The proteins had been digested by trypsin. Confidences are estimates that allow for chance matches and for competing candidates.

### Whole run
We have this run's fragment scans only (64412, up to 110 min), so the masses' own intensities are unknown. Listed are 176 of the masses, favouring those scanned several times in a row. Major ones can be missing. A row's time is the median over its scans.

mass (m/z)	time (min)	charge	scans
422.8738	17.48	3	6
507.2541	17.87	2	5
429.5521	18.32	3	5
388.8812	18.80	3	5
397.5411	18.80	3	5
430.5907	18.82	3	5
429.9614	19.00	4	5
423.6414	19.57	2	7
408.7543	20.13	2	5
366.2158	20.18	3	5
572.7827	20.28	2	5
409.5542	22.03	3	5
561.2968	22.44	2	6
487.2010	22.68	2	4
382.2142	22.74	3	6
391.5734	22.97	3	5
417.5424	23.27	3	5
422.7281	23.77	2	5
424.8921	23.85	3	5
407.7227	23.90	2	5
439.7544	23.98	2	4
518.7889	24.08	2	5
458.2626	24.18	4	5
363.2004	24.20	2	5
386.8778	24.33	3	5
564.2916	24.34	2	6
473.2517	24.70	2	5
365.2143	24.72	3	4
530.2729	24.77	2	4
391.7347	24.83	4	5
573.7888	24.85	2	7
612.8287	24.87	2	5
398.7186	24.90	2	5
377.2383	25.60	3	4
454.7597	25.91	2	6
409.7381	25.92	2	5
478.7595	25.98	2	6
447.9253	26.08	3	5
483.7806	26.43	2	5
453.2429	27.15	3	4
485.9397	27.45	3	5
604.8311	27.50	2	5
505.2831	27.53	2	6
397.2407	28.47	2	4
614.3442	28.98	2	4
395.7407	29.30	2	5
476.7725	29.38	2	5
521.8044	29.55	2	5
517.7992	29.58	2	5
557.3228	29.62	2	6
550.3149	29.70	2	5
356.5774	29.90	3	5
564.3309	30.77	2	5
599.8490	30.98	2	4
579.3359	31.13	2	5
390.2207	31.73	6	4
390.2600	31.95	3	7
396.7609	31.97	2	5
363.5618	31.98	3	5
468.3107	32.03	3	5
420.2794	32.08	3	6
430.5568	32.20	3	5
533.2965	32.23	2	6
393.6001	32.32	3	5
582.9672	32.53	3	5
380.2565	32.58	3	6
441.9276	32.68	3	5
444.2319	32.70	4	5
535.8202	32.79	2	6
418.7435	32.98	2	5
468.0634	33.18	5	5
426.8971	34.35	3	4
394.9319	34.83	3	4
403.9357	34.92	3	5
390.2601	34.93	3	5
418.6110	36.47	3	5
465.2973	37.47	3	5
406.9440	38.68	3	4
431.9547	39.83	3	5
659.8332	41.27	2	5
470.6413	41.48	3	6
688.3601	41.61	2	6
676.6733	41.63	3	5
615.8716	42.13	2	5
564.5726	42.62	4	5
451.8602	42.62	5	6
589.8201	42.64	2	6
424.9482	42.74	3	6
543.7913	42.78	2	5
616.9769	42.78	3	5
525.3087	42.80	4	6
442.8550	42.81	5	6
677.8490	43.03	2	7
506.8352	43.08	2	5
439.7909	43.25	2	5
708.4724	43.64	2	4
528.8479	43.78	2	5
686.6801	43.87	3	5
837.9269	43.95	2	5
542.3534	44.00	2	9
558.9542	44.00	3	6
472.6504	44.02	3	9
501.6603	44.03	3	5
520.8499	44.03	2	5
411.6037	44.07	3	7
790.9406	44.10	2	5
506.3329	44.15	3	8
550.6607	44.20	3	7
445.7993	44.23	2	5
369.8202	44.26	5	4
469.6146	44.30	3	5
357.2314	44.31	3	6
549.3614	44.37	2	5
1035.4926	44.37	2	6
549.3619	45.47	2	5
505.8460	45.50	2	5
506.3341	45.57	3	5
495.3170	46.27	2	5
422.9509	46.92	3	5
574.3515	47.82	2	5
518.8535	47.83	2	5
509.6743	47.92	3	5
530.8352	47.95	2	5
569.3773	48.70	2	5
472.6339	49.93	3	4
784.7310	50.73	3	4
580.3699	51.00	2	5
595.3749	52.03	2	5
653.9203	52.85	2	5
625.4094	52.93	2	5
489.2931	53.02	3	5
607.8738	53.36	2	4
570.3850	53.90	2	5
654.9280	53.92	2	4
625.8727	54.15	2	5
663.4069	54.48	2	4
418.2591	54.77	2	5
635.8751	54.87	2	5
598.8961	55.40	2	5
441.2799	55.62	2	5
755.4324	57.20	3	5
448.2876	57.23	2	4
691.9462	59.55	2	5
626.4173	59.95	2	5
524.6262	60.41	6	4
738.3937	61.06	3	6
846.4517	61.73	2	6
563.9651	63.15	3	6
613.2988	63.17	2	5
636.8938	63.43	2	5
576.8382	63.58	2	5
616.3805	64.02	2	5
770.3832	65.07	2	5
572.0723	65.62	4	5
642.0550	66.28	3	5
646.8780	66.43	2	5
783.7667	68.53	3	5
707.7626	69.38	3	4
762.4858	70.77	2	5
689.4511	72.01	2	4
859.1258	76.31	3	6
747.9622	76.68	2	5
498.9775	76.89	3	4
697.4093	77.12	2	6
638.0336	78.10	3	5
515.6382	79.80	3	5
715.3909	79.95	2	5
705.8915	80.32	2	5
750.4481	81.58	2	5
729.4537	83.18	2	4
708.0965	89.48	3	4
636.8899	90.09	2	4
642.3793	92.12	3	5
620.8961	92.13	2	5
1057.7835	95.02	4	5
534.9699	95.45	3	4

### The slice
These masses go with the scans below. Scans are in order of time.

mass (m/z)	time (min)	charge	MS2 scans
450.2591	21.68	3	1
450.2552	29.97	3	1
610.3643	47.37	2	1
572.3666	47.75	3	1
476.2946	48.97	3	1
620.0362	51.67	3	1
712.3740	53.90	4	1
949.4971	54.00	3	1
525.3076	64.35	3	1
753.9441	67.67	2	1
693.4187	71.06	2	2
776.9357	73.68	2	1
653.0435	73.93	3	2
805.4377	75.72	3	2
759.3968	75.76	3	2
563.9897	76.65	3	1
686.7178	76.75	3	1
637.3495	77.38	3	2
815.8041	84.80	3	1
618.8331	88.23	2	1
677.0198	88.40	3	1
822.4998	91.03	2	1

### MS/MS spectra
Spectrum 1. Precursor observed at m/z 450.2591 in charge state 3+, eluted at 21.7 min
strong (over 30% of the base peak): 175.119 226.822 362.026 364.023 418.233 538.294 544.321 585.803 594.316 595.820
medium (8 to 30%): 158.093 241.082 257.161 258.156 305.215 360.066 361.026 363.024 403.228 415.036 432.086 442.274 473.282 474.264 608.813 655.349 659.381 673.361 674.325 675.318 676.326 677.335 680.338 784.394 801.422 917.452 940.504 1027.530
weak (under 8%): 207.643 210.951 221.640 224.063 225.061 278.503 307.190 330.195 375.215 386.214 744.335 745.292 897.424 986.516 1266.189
Interpreted peaks:
- 175.12: y1 +R
- 473.28: y4 +AQV
- 544.32: y5 +A
- 673.36: y6 +E
- 801.42: y7 +Q
- 403.23: b4²⁺
- 474.26: b6²⁺ +AA
- 538.29: b7²⁺ +Q
- 158.09: y1-NH3
- 257.16: y2-NH3
- 655.35: y6-H2O
- 784.39: y7-NH3
- 940.50: y8-NH3
- 659.38: b3-NH3
- 330.20: b3-NH3²⁺
- 305.22: cleaved tag
Top hit: (tmtpro)-SRQEAAQVR, probability 99%

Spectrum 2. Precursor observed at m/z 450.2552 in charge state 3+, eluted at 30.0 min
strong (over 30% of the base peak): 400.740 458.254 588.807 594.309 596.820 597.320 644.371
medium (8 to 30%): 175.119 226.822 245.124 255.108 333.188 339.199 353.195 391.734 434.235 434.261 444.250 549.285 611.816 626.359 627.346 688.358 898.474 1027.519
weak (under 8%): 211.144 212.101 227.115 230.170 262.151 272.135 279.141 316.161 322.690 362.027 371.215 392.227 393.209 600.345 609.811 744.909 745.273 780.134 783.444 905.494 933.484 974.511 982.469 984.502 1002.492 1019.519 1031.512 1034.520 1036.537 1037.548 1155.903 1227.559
Interpreted peaks:
- 175.12: y1 +R
- 262.15: y2 +S
- 333.19: y3 +A
- 434.24: y4 +T
- 644.37: y6 +PL
- 322.69: y6²⁺
- 400.74: y7²⁺ +R
- 458.25: y8²⁺ +D
- 434.26: b1 +(tmtpro)-E
- 549.29: b2 +D
- 353.20: b3²⁺ +R
- 245.12: y2-NH3
- 316.16: y3-NH3
- 626.36: y6-H2O
- 627.35: y6-NH3
- 783.44: y7-NH3
- 391.73: y7-H2O²⁺
- 392.23: y7-NH3²⁺
- 898.47: y8-NH3
- 688.36: b3-NH3
- 393.21: b4-NH3²⁺
- 444.25: precursor-H2O³⁺
- 211.14: internal PL
- 272.14: internal DR
Top hit: (tmtpro)-EDRPLTASR, probability 99%

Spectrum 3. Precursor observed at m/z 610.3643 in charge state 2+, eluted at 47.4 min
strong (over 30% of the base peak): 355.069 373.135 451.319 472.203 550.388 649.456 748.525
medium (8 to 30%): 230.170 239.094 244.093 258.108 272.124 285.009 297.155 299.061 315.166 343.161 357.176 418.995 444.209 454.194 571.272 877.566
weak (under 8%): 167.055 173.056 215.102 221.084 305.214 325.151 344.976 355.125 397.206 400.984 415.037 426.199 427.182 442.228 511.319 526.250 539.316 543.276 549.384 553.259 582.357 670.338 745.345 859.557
Interpreted peaks:
- 451.32: y1 +K(tmtpro)
- 550.39: y2 +V
- 649.46: y3 +V
- 748.53: y4 +V
- 877.57: y5 +E
- 215.10: b2 +VD
- 272.12: b3 +G
- 343.16: b4 +A
- 472.20: b5 +E
- 571.27: b6 +V
- 670.34: b7 +V
- 859.56: y5-H2O
- 325.15: b4-H2O
- 454.19: b5-H2O
- 553.26: b6-H2O
- 315.17: a4
- 444.21: a5
- 543.28: a6
- 173.06: internal DG
- 244.09: internal DGA
- 258.11: internal GAE
- 357.18: internal GAEV
- 373.14: internal DGAE
- 305.21: cleaved tag
Top hit: VDGAEVVVK(tmtpro), probability 99%

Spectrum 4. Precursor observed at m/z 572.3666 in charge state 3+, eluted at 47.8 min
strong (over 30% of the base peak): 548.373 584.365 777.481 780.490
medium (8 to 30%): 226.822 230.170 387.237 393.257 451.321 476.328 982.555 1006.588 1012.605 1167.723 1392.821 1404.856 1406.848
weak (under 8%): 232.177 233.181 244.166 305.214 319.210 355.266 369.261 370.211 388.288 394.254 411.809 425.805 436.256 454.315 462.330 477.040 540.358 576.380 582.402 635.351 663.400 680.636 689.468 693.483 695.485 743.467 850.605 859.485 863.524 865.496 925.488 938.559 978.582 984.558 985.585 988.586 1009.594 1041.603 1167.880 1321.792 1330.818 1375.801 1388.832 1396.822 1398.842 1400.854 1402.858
Interpreted peaks:
- 451.32: y1 +K(tmtpro)
- 548.37: y2 +P
- 663.40: y3 +D
- 865.50: y5 +TT
- 978.58: y6 +L
- 369.26: b1²⁺ +(tmtpro)-K(tmtpro)
- 850.61: b2 +L
- 425.81: b2²⁺
- 476.33: b3²⁺ +T
- 1167.72: b5 +TD
- 584.37: b5²⁺
- 305.21: cleaved tag
Top hit: (tmtpro)-K(tmtpro)LTTDPK(tmtpro), probability 99%

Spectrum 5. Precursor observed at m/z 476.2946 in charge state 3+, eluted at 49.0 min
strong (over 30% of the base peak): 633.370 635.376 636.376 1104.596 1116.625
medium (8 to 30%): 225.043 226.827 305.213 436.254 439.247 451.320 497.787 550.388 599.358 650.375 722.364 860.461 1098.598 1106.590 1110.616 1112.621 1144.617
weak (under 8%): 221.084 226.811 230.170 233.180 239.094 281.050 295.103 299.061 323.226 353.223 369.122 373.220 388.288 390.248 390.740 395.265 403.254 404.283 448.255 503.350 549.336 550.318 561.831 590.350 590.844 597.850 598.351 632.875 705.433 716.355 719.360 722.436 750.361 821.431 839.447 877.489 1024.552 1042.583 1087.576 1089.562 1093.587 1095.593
Interpreted peaks:
- 451.32: y1 +K(tmtpro)
- 550.39: y2 +V
- 722.44: y4 +GD
- 436.25: b1 +(tmtpro)-M
- 549.34: b2 +L
- 705.43: b3 +R
- 353.22: b3²⁺
- 877.49: b5 +GD
- 439.25: b5²⁺
- 373.22: b4-NH3²⁺
- 860.46: b5-NH3
- 305.21: cleaved tag
Top hit: (tmtpro)-MLRGDVK(tmtpro), probability 98%

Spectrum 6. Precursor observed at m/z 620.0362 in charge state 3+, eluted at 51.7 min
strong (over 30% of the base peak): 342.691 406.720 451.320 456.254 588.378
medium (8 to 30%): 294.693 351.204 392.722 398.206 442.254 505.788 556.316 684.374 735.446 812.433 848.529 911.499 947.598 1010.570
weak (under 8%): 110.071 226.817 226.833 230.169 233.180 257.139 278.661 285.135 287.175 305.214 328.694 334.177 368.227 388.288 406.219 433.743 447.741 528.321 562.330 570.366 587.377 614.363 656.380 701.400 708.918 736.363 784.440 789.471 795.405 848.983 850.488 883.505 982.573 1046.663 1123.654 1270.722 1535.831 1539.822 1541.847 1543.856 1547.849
Interpreted peaks:
- 451.32: y1 +K(tmtpro)
- 588.38: y2 +H
- 294.69: y2²⁺
- 735.45: y3 +F
- 368.23: y3²⁺
- 848.53: y4 +L
- 947.60: y5 +V
- 1046.66: y6 +V
- 708.92: y9²⁺ +NQQ
- 556.32: b2 +(tmtpro)-HN
- 278.66: b2²⁺
- 684.37: b3 +Q
- 342.69: b3²⁺
- 812.43: b4 +Q
- 406.72: b4²⁺
- 911.50: b5 +V
- 456.25: b5²⁺
- 1010.57: b6 +V
- 505.79: b6²⁺
- 1123.65: b7 +L
- 562.33: b7²⁺
- 1270.72: b8 +F
- 570.37: y2-H2O
- 334.18: b3-NH3²⁺
- 795.41: b4-NH3
- 398.21: b4-NH3²⁺
- 447.74: b5-NH3²⁺
- 528.32: a2
- 656.38: a3
- 784.44: a4
- 883.51: a5
- 982.57: a6
- 614.36: precursor-NH3³⁺
- 257.14: internal FH-CO
- 285.14: internal FH
- 110.07: immonium H
- 305.21: cleaved tag
Top hit: (tmtpro)-HNQQVVLFHK(tmtpro), probability 99%

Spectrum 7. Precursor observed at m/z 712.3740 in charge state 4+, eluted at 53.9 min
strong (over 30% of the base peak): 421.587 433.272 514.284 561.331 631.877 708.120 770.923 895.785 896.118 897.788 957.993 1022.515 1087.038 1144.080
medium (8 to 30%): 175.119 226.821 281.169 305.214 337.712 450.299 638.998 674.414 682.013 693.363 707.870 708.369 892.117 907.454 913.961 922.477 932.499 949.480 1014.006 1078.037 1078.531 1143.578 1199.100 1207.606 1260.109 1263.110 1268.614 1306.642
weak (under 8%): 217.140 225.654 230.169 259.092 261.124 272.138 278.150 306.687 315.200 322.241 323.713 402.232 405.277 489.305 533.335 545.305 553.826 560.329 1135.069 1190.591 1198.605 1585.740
Interpreted peaks:
- 175.12: y1 +R
- 545.31: y4 +LQE
- 489.31: y5²⁺ +K(tmtpro)
- 553.83: y6²⁺ +E
- 631.88: y7²⁺ +R
- 421.59: y7³⁺
- 770.92: y9²⁺ +YD
- 514.28: y9³⁺
- 922.48: y12²⁺ +TSD
- 957.99: y13²⁺ +A
- 639.00: y13³⁺
- 1022.52: y14²⁺ +E
- 682.01: y14³⁺
- 1087.04: y15²⁺ +E
- 1143.58: y16²⁺ +I
- 1207.61: y17²⁺ +Q
- 433.27: b1 +(tmtpro)-Q
- 561.33: b2 +Q
- 674.41: b3 +I
- 932.50: b5 +EE
- 1306.64: b9
- 913.96: y12-NH3²⁺
- 949.48: y13-NH3²⁺
- 1014.01: y14-NH3²⁺
- 1078.04: y15-H2O²⁺
- 1078.53: y15-NH3²⁺
- 1135.07: y16-NH3²⁺
- 1198.61: y17-H2O²⁺
- 1199.10: y17-NH3²⁺
- 405.28: a1
- 533.34: a2
- 707.87: precursor-H2O⁴⁺
- 708.12: precursor-NH3⁴⁺
- 259.09: internal EE
- 305.21: cleaved tag
- 708.37: precursor-NH3⁴⁺+i
- 1144.08: y16²⁺+i
Top hit: (tmtpro)-QQIEEATSDYDREK(tmtpro)LQER, probability 99%

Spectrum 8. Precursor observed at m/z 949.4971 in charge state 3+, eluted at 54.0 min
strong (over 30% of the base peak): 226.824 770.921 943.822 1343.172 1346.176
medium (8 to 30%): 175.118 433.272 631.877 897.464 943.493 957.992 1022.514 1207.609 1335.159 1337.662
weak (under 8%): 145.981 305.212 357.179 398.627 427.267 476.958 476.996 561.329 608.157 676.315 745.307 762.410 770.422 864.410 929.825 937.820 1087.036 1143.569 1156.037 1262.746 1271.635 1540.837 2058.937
The same neutral mass as scan 7, at another charge and at about the same time. Recurring here: that scan's y1, y7²⁺, y9²⁺, y13²⁺, y14²⁺, y15²⁺, y16²⁺ and y17²⁺.
Interpreted peaks:
- 175.12: y1 +R
- 1262.75: y7
- 631.88: y7²⁺
- 1540.84: y9 +YD
- 770.92: y9²⁺
- 957.99: y13²⁺
- 1022.51: y14²⁺ +E
- 1087.04: y15²⁺ +E
- 1143.57: y16²⁺ +I
- 1207.61: y17²⁺ +Q
- 433.27: b1 +(tmtpro)-Q
- 561.33: b2 +Q
- 762.41: y9-NH3²⁺
- 943.49: precursor-H2O³⁺
- 943.82: precursor-NH3³⁺
- 305.21: cleaved tag
Top hit: (tmtpro)-QQIEEATSDYDREK(tmtpro)LQER, probability 90%

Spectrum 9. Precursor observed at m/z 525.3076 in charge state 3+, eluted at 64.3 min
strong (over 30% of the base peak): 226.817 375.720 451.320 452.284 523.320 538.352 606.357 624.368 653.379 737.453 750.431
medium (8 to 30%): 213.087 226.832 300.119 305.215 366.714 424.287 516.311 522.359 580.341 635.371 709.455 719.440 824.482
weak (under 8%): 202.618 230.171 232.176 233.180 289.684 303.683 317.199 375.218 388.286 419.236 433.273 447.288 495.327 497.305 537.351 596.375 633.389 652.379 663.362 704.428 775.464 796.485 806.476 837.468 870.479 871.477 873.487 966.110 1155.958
Interpreted peaks:
- 451.32: y1 +K(tmtpro)
- 538.35: y2 +S
- 653.38: y3 +D
- 750.43: y4 +P
- 375.72: y4²⁺
- 837.47: y5 +S
- 419.24: y5²⁺
- 452.28: b1 +(tmtpro)-F
- 523.32: b2 +A
- 624.37: b3 +T
- 737.45: b4 +L
- 824.48: b5 +S
- 635.37: y3-H2O
- 366.71: y4-H2O²⁺
- 606.36: b3-H2O
- 719.44: b4-H2O
- 806.48: b5-H2O
- 424.29: a1
- 495.33: a2
- 596.38: a3
- 709.46: a4
- 796.49: a5
- 213.09: internal PD
- 300.12: internal SPD
- 305.22: cleaved tag
Top hit: (tmtpro)-FATLSPDSK(tmtpro), probability 99%

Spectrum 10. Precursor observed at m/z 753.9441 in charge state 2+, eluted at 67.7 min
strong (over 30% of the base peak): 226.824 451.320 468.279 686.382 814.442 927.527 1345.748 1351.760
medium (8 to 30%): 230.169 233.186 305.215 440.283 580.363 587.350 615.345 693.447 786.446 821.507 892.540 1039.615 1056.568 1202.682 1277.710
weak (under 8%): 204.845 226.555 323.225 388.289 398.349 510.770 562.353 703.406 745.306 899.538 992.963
Interpreted peaks:
- 451.32: y1 +K(tmtpro)
- 580.36: y2 +E
- 693.45: y3 +I
- 821.51: y4 +Q
- 892.54: y5 +A
- 1039.62: y6 +F
- 468.28: b1 +(tmtpro)-Y
- 615.35: b2 +F
- 686.38: b3 +A
- 814.44: b4 +Q
- 927.53: b5 +I
- 1056.57: b6 +E
- 562.35: y2-H2O
- 440.28: a1
- 587.35: a2
- 786.45: a4
- 899.54: a5
- 305.22: cleaved tag
Top hit: (tmtpro)-YFAQIEK(tmtpro), probability 99%

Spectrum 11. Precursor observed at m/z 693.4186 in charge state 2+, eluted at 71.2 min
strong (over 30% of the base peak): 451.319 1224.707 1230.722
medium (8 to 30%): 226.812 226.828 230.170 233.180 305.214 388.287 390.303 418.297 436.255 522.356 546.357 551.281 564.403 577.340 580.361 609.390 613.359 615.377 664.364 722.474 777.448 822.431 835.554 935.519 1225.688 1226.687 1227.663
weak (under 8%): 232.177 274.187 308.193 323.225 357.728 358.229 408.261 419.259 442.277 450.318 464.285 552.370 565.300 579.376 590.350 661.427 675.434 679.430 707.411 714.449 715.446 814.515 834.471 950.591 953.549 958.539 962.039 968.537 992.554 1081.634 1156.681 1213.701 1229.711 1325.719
Interpreted peaks:
- 451.32: y1 +K(tmtpro)
- 552.37: y2 +T
- 609.39: y3 +G
- 722.47: y4 +L
- 835.55: y5 +L
- 950.59: y6 +D
- 436.26: b1 +(tmtpro)-M
- 551.28: b2 +D
- 664.36: b3 +L
- 777.45: b4 +L
- 834.47: b5 +G
- 935.52: b6 +T
- 408.26: a1
- 305.21: cleaved tag
Top hit: (tmtpro)-MDLLGTK(tmtpro), probability 99%
Likely interfering peptide: (tmtpro)-ISMADLK(tmtpro) [z=2] - y2 564.40, y3 679.43, b4 707.41, b5 822.43, y6 968.54

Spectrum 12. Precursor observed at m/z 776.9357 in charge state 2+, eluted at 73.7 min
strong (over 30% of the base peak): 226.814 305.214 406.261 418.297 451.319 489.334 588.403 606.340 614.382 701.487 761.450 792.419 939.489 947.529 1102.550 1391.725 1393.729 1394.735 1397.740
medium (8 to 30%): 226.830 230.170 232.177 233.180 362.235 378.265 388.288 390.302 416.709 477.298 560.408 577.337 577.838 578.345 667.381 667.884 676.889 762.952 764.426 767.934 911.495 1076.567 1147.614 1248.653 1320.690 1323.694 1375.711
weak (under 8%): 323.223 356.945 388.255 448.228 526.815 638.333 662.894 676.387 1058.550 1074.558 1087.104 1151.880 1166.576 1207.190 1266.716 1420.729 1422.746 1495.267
Interpreted peaks:
- 451.32: y1 +K(tmtpro)
- 614.38: y2 +Y
- 761.45: y3 +F
- 947.53: y4 +W
- 1076.57: y5 +E
- 1147.61: y6 +A
- 406.26: b1 +(tmtpro)-T
- 477.30: b2 +A
- 606.34: b3 +E
- 792.42: b4 +W
- 939.49: b5 +F
- 1102.55: b6 +Y
- 378.27: a1
- 578.35: a3
- 764.43: a4
- 911.50: a5
- 1074.56: a6
- 767.93: precursor-H2O²⁺
- 305.21: cleaved tag
Top hit: (tmtpro)-TAEWFYK(tmtpro), probability 99%

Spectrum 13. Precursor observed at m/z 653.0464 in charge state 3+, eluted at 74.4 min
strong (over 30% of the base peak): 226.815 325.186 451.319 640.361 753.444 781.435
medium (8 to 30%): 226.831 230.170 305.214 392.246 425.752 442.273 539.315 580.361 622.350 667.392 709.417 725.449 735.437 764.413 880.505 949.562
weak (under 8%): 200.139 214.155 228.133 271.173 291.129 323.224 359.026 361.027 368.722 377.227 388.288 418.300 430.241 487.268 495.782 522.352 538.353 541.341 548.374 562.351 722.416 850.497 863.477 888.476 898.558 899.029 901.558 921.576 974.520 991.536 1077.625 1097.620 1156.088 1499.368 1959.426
Interpreted peaks:
- 451.32: y1 +K(tmtpro)
- 580.36: y2 +E
- 667.39: y3 +S
- 781.44: y4 +N
- 880.51: y5 +V
- 392.25: b1 +(tmtpro)-S
- 539.32: b2 +F
- 640.36: b3 +T
- 753.44: b4 +L
- 850.50: b5 +P
- 949.56: b6 +V
- 1077.63: b7 +Q
- 562.35: y2-H2O
- 764.41: y4-NH3
- 863.48: y5-NH3
- 991.54: y6-NH3
- 495.78: y6-H2O²⁺
- 622.35: b3-H2O
- 735.44: b4-H2O
- 725.45: a4
- 921.58: a6
- 200.14: internal VQ-CO
- 228.13: internal VQ
- 325.19: internal PVQ
- 305.21: cleaved tag
Top hit: (tmtpro)-SFTLPVQVNSEK(tmtpro), probability 99%

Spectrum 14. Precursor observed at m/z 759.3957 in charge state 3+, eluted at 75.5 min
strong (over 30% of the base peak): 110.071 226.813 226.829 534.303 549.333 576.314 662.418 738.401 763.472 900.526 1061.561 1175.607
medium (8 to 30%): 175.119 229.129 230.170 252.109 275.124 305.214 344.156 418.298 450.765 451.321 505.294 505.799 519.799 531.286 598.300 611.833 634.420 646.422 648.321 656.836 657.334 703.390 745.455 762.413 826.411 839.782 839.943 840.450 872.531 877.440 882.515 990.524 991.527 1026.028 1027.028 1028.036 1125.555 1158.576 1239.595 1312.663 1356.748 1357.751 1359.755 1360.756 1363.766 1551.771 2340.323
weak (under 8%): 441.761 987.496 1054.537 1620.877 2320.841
Interpreted peaks:
- 175.12: y1 +R
- 598.30: y4 +M(ox)YL
- 826.41: y6 +LD
- 1125.56: y9 +ALD
- 1239.60: y10 +N
- 549.33: b2 +(tmtpro)-PF
- 662.42: b3 +I
- 763.47: b4 +T
- 900.53: b5 +H
- 450.77: b5²⁺
- 576.31: b7²⁺ +HN
- 611.83: b8²⁺ +A
- 839.94: b12²⁺
- 534.30: y4-CH4SO
- 762.41: y6-CH4SO
- 877.44: y7-CH4SO
- 990.52: y8-CH4SO
- 1061.56: y9-CH4SO
- 1175.61: y10-CH4SO
- 1312.66: y11-CH4SO
- 745.46: b4-H2O
- 882.52: b5-H2O
- 441.76: b5-H2O²⁺
- 634.42: a3
- 872.53: a5
- 110.07: immonium H
- 305.21: cleaved tag
- 840.45: b12²⁺+i
- 991.53: y8-CH4SO+i
Top hit: (tmtpro)-PFITHHNALDLDM(ox)YLR, probability 99%

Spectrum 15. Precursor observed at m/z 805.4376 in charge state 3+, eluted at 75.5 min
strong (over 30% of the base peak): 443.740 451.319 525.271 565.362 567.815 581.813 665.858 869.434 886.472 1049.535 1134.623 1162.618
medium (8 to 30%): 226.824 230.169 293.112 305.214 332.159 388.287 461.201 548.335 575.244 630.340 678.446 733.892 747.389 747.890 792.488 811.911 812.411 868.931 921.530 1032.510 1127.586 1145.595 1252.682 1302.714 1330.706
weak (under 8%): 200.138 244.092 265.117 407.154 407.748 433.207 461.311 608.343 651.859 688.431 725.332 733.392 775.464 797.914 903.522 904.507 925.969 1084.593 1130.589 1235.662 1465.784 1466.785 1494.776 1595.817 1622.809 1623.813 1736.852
Interpreted peaks:
- 451.32: y1 +K(tmtpro)
- 565.36: y2 +N
- 678.45: y3 +L
- 792.49: y4 +N
- 921.53: y5 +E
- 1084.59: y6 +Y
- 1252.68: y8 +PA
- 461.31: b1 +(tmtpro)-R
- 886.47: b4 +YFD
- 443.74: b4²⁺
- 1049.54: b5 +Y
- 525.27: b5²⁺
- 1162.62: b6 +I
- 581.81: b6²⁺
- 630.34: b7²⁺ +P
- 1330.71: b8 +A
- 665.86: b8²⁺
- 747.39: b9²⁺ +Y
- 1622.81: b10 +E
- 811.91: b10²⁺
- 1736.85: b11 +N
- 868.93: b11²⁺
- 548.34: y2-NH3
- 775.46: y4-NH3
- 903.52: y5-H2O
- 904.51: y5-NH3
- 1235.66: y8-NH3
- 1032.51: b5-NH3
- 1145.60: b6-NH3
- 1134.62: a6
- 1302.71: a8
- 244.09: internal EN
- 265.12: internal YE-CO
- 293.11: internal YE
- 332.16: internal PAY
- 407.15: internal YEN
- 461.20: internal PAYE
- 575.24: internal PAYEN
- 305.21: cleaved tag
- 747.89: b9²⁺+i
- 812.41: b10²⁺+i
- 1623.81: b10+i
Top hit: (tmtpro)-RYFDYIPAYENLNK(tmtpro), probability 99%

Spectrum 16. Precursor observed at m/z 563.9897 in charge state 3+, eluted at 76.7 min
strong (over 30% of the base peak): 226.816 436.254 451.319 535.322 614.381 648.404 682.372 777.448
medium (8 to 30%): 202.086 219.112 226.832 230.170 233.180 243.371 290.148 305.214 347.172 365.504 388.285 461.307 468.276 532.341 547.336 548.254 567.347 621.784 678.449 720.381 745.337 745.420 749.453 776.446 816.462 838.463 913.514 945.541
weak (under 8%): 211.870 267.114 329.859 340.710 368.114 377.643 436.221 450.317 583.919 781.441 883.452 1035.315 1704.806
Interpreted peaks:
- 451.32: y1 +K(tmtpro)
- 614.38: y2 +Y
- 745.42: y3 +M
- 816.46: y4 +A
- 913.51: y5 +P
- 436.25: b1 +(tmtpro)-M
- 535.32: b2 +V
- 648.40: b3 +L
- 777.45: b4 +E
- 945.54: b6 +PA
- 749.45: a4
- 305.21: cleaved tag
Top hit: (tmtpro)-MVLEPAMYK(tmtpro), probability 99%

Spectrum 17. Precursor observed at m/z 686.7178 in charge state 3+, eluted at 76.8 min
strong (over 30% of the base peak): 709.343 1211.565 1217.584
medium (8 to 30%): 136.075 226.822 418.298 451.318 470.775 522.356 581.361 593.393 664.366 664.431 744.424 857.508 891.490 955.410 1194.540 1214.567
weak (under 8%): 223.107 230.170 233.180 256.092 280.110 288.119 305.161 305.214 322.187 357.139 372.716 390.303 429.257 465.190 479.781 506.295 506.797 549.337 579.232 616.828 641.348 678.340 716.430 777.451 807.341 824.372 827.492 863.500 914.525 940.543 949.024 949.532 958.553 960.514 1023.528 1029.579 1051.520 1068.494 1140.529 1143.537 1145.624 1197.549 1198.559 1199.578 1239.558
Interpreted peaks:
- 451.32: y1 +K(tmtpro)
- 522.36: y2 +A
- 593.39: y3 +A
- 664.43: y4 +A
- 827.49: y5 +Y
- 914.53: y6 +S
- 418.30: b1 +(tmtpro)-I
- 581.36: b2 +Y
- 744.42: b3 +Y
- 857.51: b4 +I
- 958.55: b5 +T
- 940.54: b5-H2O
- 390.30: a1
- 716.43: a3
- 288.12: internal TAD
- 136.08: immonium Y
- 305.21: cleaved tag
Top hit: (tmtpro)-IYYITADSYAAAK(tmtpro), probability 99%

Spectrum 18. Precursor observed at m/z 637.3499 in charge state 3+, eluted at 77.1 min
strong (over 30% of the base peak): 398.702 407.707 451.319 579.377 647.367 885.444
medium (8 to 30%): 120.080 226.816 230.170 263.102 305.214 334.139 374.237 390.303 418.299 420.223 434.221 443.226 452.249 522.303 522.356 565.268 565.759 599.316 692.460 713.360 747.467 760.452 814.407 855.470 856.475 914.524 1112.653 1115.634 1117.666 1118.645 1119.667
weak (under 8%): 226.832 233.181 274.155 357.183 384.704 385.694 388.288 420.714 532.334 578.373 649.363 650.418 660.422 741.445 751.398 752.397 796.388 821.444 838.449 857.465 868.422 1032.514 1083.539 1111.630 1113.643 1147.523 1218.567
Interpreted peaks:
- 451.32: y1 +K(tmtpro)
- 522.36: y2 +A
- 579.38: y3 +G
- 692.46: y4 +L
- 452.25: b1 +(tmtpro)-M(ox)
- 599.32: b2 +F
- 713.36: b3 +N
- 814.41: b4 +T
- 885.44: b5 +A
- 1032.51: b6 +F
- 1218.57: b8 +DA
- 649.36: b3-CH4SO
- 821.44: b5-CH4SO
- 868.42: b5-NH3
- 1083.54: b7-CH4SO
- 334.14: internal AFD
- 120.08: immonium F
- 305.21: cleaved tag
Top hit: (tmtpro)-M(ox)FNTAFDALGAK(tmtpro), probability 99%
Likely interfering peptide: (tmtpro)-NLDLPGFTPAQK(tmtpro) [z=3] - b3 647.37, y3 650.42, y4 747.47, b4 760.45, b6 914.52

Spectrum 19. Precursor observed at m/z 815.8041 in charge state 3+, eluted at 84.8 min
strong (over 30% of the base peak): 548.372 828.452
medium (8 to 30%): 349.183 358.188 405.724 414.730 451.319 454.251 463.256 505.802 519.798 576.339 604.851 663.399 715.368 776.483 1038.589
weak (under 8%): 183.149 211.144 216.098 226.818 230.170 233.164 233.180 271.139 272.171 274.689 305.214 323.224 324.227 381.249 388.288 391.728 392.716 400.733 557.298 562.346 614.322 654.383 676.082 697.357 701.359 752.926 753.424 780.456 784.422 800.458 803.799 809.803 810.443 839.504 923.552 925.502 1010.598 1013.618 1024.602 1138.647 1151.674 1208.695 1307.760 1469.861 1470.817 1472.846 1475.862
Interpreted peaks:
- 451.32: y1 +K(tmtpro)
- 548.37: y2 +P
- 274.69: y2²⁺
- 663.40: y3 +D
- 776.48: y4 +I
- 923.55: y5 +F
- 1024.60: y6 +T
- 1138.65: y7 +N
- 557.30: b2 +(tmtpro)-HD
- 614.32: b3 +G
- 715.37: b4 +T
- 358.19: b4²⁺
- 828.45: b5 +L
- 414.73: b5²⁺
- 925.50: b6 +P
- 463.26: b6²⁺
- 1038.59: b7 +I
- 519.80: b7²⁺
- 1151.67: b8 +I
- 576.34: b8²⁺
- 1208.70: b9 +G
- 604.85: b9²⁺
- 1307.76: b10 +V
- 654.38: b10²⁺
- 697.36: b4-H2O
- 349.18: b4-H2O²⁺
- 810.44: b5-H2O
- 405.72: b5-H2O²⁺
- 454.25: b6-H2O²⁺
- 752.93: b12-H2O²⁺
- 753.42: b12-NH3²⁺
- 800.46: a5
- 1010.60: a7
- 809.80: precursor-H2O³⁺
- 183.15: internal LP-CO
- 211.14: internal LP
- 216.10: internal NT
- 271.14: internal GVN
- 324.23: internal LPI
- 381.25: internal PIIG
- 305.21: cleaved tag
Top hit: (tmtpro)-HDGTLPIIGVNTFIDPK(tmtpro), probability 99%

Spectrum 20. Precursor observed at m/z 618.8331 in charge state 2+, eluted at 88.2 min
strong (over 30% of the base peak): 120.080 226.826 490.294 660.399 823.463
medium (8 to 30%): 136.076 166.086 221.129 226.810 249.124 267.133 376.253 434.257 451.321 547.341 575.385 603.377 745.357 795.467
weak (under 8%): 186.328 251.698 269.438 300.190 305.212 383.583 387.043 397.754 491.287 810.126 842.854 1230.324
Interpreted peaks:
- 166.09: y1 +F
- 267.13: y2 +T
- 376.25: b1 +(tmtpro)-A
- 490.29: b2 +N
- 603.38: b3 +I
- 660.40: b4 +G
- 823.46: b5 +Y
- 249.12: y2-H2O
- 575.39: a3
- 795.47: a5
- 120.08: immonium F
- 136.08: immonium Y
- 305.21: cleaved tag
Top hit: (tmtpro)-ANIGYFTF, probability 99%

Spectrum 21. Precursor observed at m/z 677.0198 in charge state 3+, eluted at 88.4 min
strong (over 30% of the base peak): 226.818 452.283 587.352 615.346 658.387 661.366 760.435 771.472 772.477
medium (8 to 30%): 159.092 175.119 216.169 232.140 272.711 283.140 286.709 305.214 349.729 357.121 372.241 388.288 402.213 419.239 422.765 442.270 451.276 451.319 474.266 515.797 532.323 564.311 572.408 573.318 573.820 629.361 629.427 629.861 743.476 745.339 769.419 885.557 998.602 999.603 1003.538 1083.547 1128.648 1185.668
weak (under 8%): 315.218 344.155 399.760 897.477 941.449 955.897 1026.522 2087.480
Interpreted peaks:
- 175.12: y1 +R
- 419.24: y3 +PF
- 532.32: y4 +L
- 661.37: y5 +E
- 760.44: y6 +V
- 1003.54: y8 +GW
- 452.28: b1 +(tmtpro)-F
- 615.35: b2 +Y
- 769.42: b4 +PG
- 897.48: b5 +Q
- 1026.52: b6 +E
- 1083.55: b7 +G
- 402.21: y3-NH3
- 587.35: a2
- 283.14: internal PGQ
- 159.09: immonium W
- 305.21: cleaved tag
Top hit: (tmtpro)-FYPGQEGWVELPFR, probability 99%

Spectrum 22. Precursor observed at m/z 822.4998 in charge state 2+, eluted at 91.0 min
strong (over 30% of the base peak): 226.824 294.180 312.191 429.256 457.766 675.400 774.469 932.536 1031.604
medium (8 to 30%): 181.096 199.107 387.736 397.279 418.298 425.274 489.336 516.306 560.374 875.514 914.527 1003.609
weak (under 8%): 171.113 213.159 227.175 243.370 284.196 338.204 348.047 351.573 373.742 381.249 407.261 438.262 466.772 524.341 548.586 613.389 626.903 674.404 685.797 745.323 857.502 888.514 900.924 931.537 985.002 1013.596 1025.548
Interpreted peaks:
- 613.39: y6
- 418.30: b1 +(tmtpro)-L
- 489.34: b2 +A
- 560.37: b3 +A
- 675.40: b4 +D
- 774.47: b5 +V
- 875.51: b6 +T
- 932.54: b7 +G
- 1031.60: b8 +V
- 171.11: y2-H2O
- 284.20: y3-H2O
- 397.28: y4-H2O
- 857.50: b6-H2O
- 914.53: b7-H2O
- 1013.60: b8-H2O
- 1003.61: a8
- 181.10: internal PT-H2O
- 199.11: internal PT
- 213.16: internal LV
- 227.18: internal LL
- 294.18: internal PTL-H2O
- 312.19: internal PTL
- 425.27: internal PTLL
- 524.34: internal PTLLV
Top hit: (tmtpro)-LAADVTGVPTLLVA, probability 99%

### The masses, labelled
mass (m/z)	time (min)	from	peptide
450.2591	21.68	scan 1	(tmtpro)-SRQEAAQVR
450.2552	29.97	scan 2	(tmtpro)-EDRPLTASR
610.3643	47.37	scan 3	VDGAEVVVK(tmtpro)
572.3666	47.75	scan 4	(tmtpro)-K(tmtpro)LTTDPK(tmtpro)
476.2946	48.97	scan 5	(tmtpro)-MLRGDVK(tmtpro)
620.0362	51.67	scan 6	(tmtpro)-HNQQVVLFHK(tmtpro)
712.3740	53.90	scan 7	(tmtpro)-QQIEEATSDYDREK(tmtpro)LQER
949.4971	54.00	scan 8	(tmtpro)-QQIEEATSDYDREK(tmtpro)LQER
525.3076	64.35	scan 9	(tmtpro)-FATLSPDSK(tmtpro)
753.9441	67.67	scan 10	(tmtpro)-YFAQIEK(tmtpro)
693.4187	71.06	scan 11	(tmtpro)-MDLLGTK(tmtpro)
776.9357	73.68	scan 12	(tmtpro)-TAEWFYK(tmtpro)
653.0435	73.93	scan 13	(tmtpro)-SFTLPVQVNSEK(tmtpro)
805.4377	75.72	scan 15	(tmtpro)-RYFDYIPAYENLNK(tmtpro)
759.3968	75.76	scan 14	(tmtpro)-PFITHHNALDLDM(ox)YLR
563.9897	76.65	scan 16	(tmtpro)-MVLEPAMYK(tmtpro)
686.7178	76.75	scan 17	(tmtpro)-IYYITADSYAAAK(tmtpro)
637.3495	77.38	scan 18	(tmtpro)-M(ox)FNTAFDALGAK(tmtpro)
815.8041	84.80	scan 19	(tmtpro)-HDGTLPIIGVNTFIDPK(tmtpro)
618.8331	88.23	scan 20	(tmtpro)-ANIGYFTF
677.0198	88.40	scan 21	(tmtpro)-FYPGQEGWVELPFR
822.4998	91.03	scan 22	(tmtpro)-LAADVTGVPTLLVA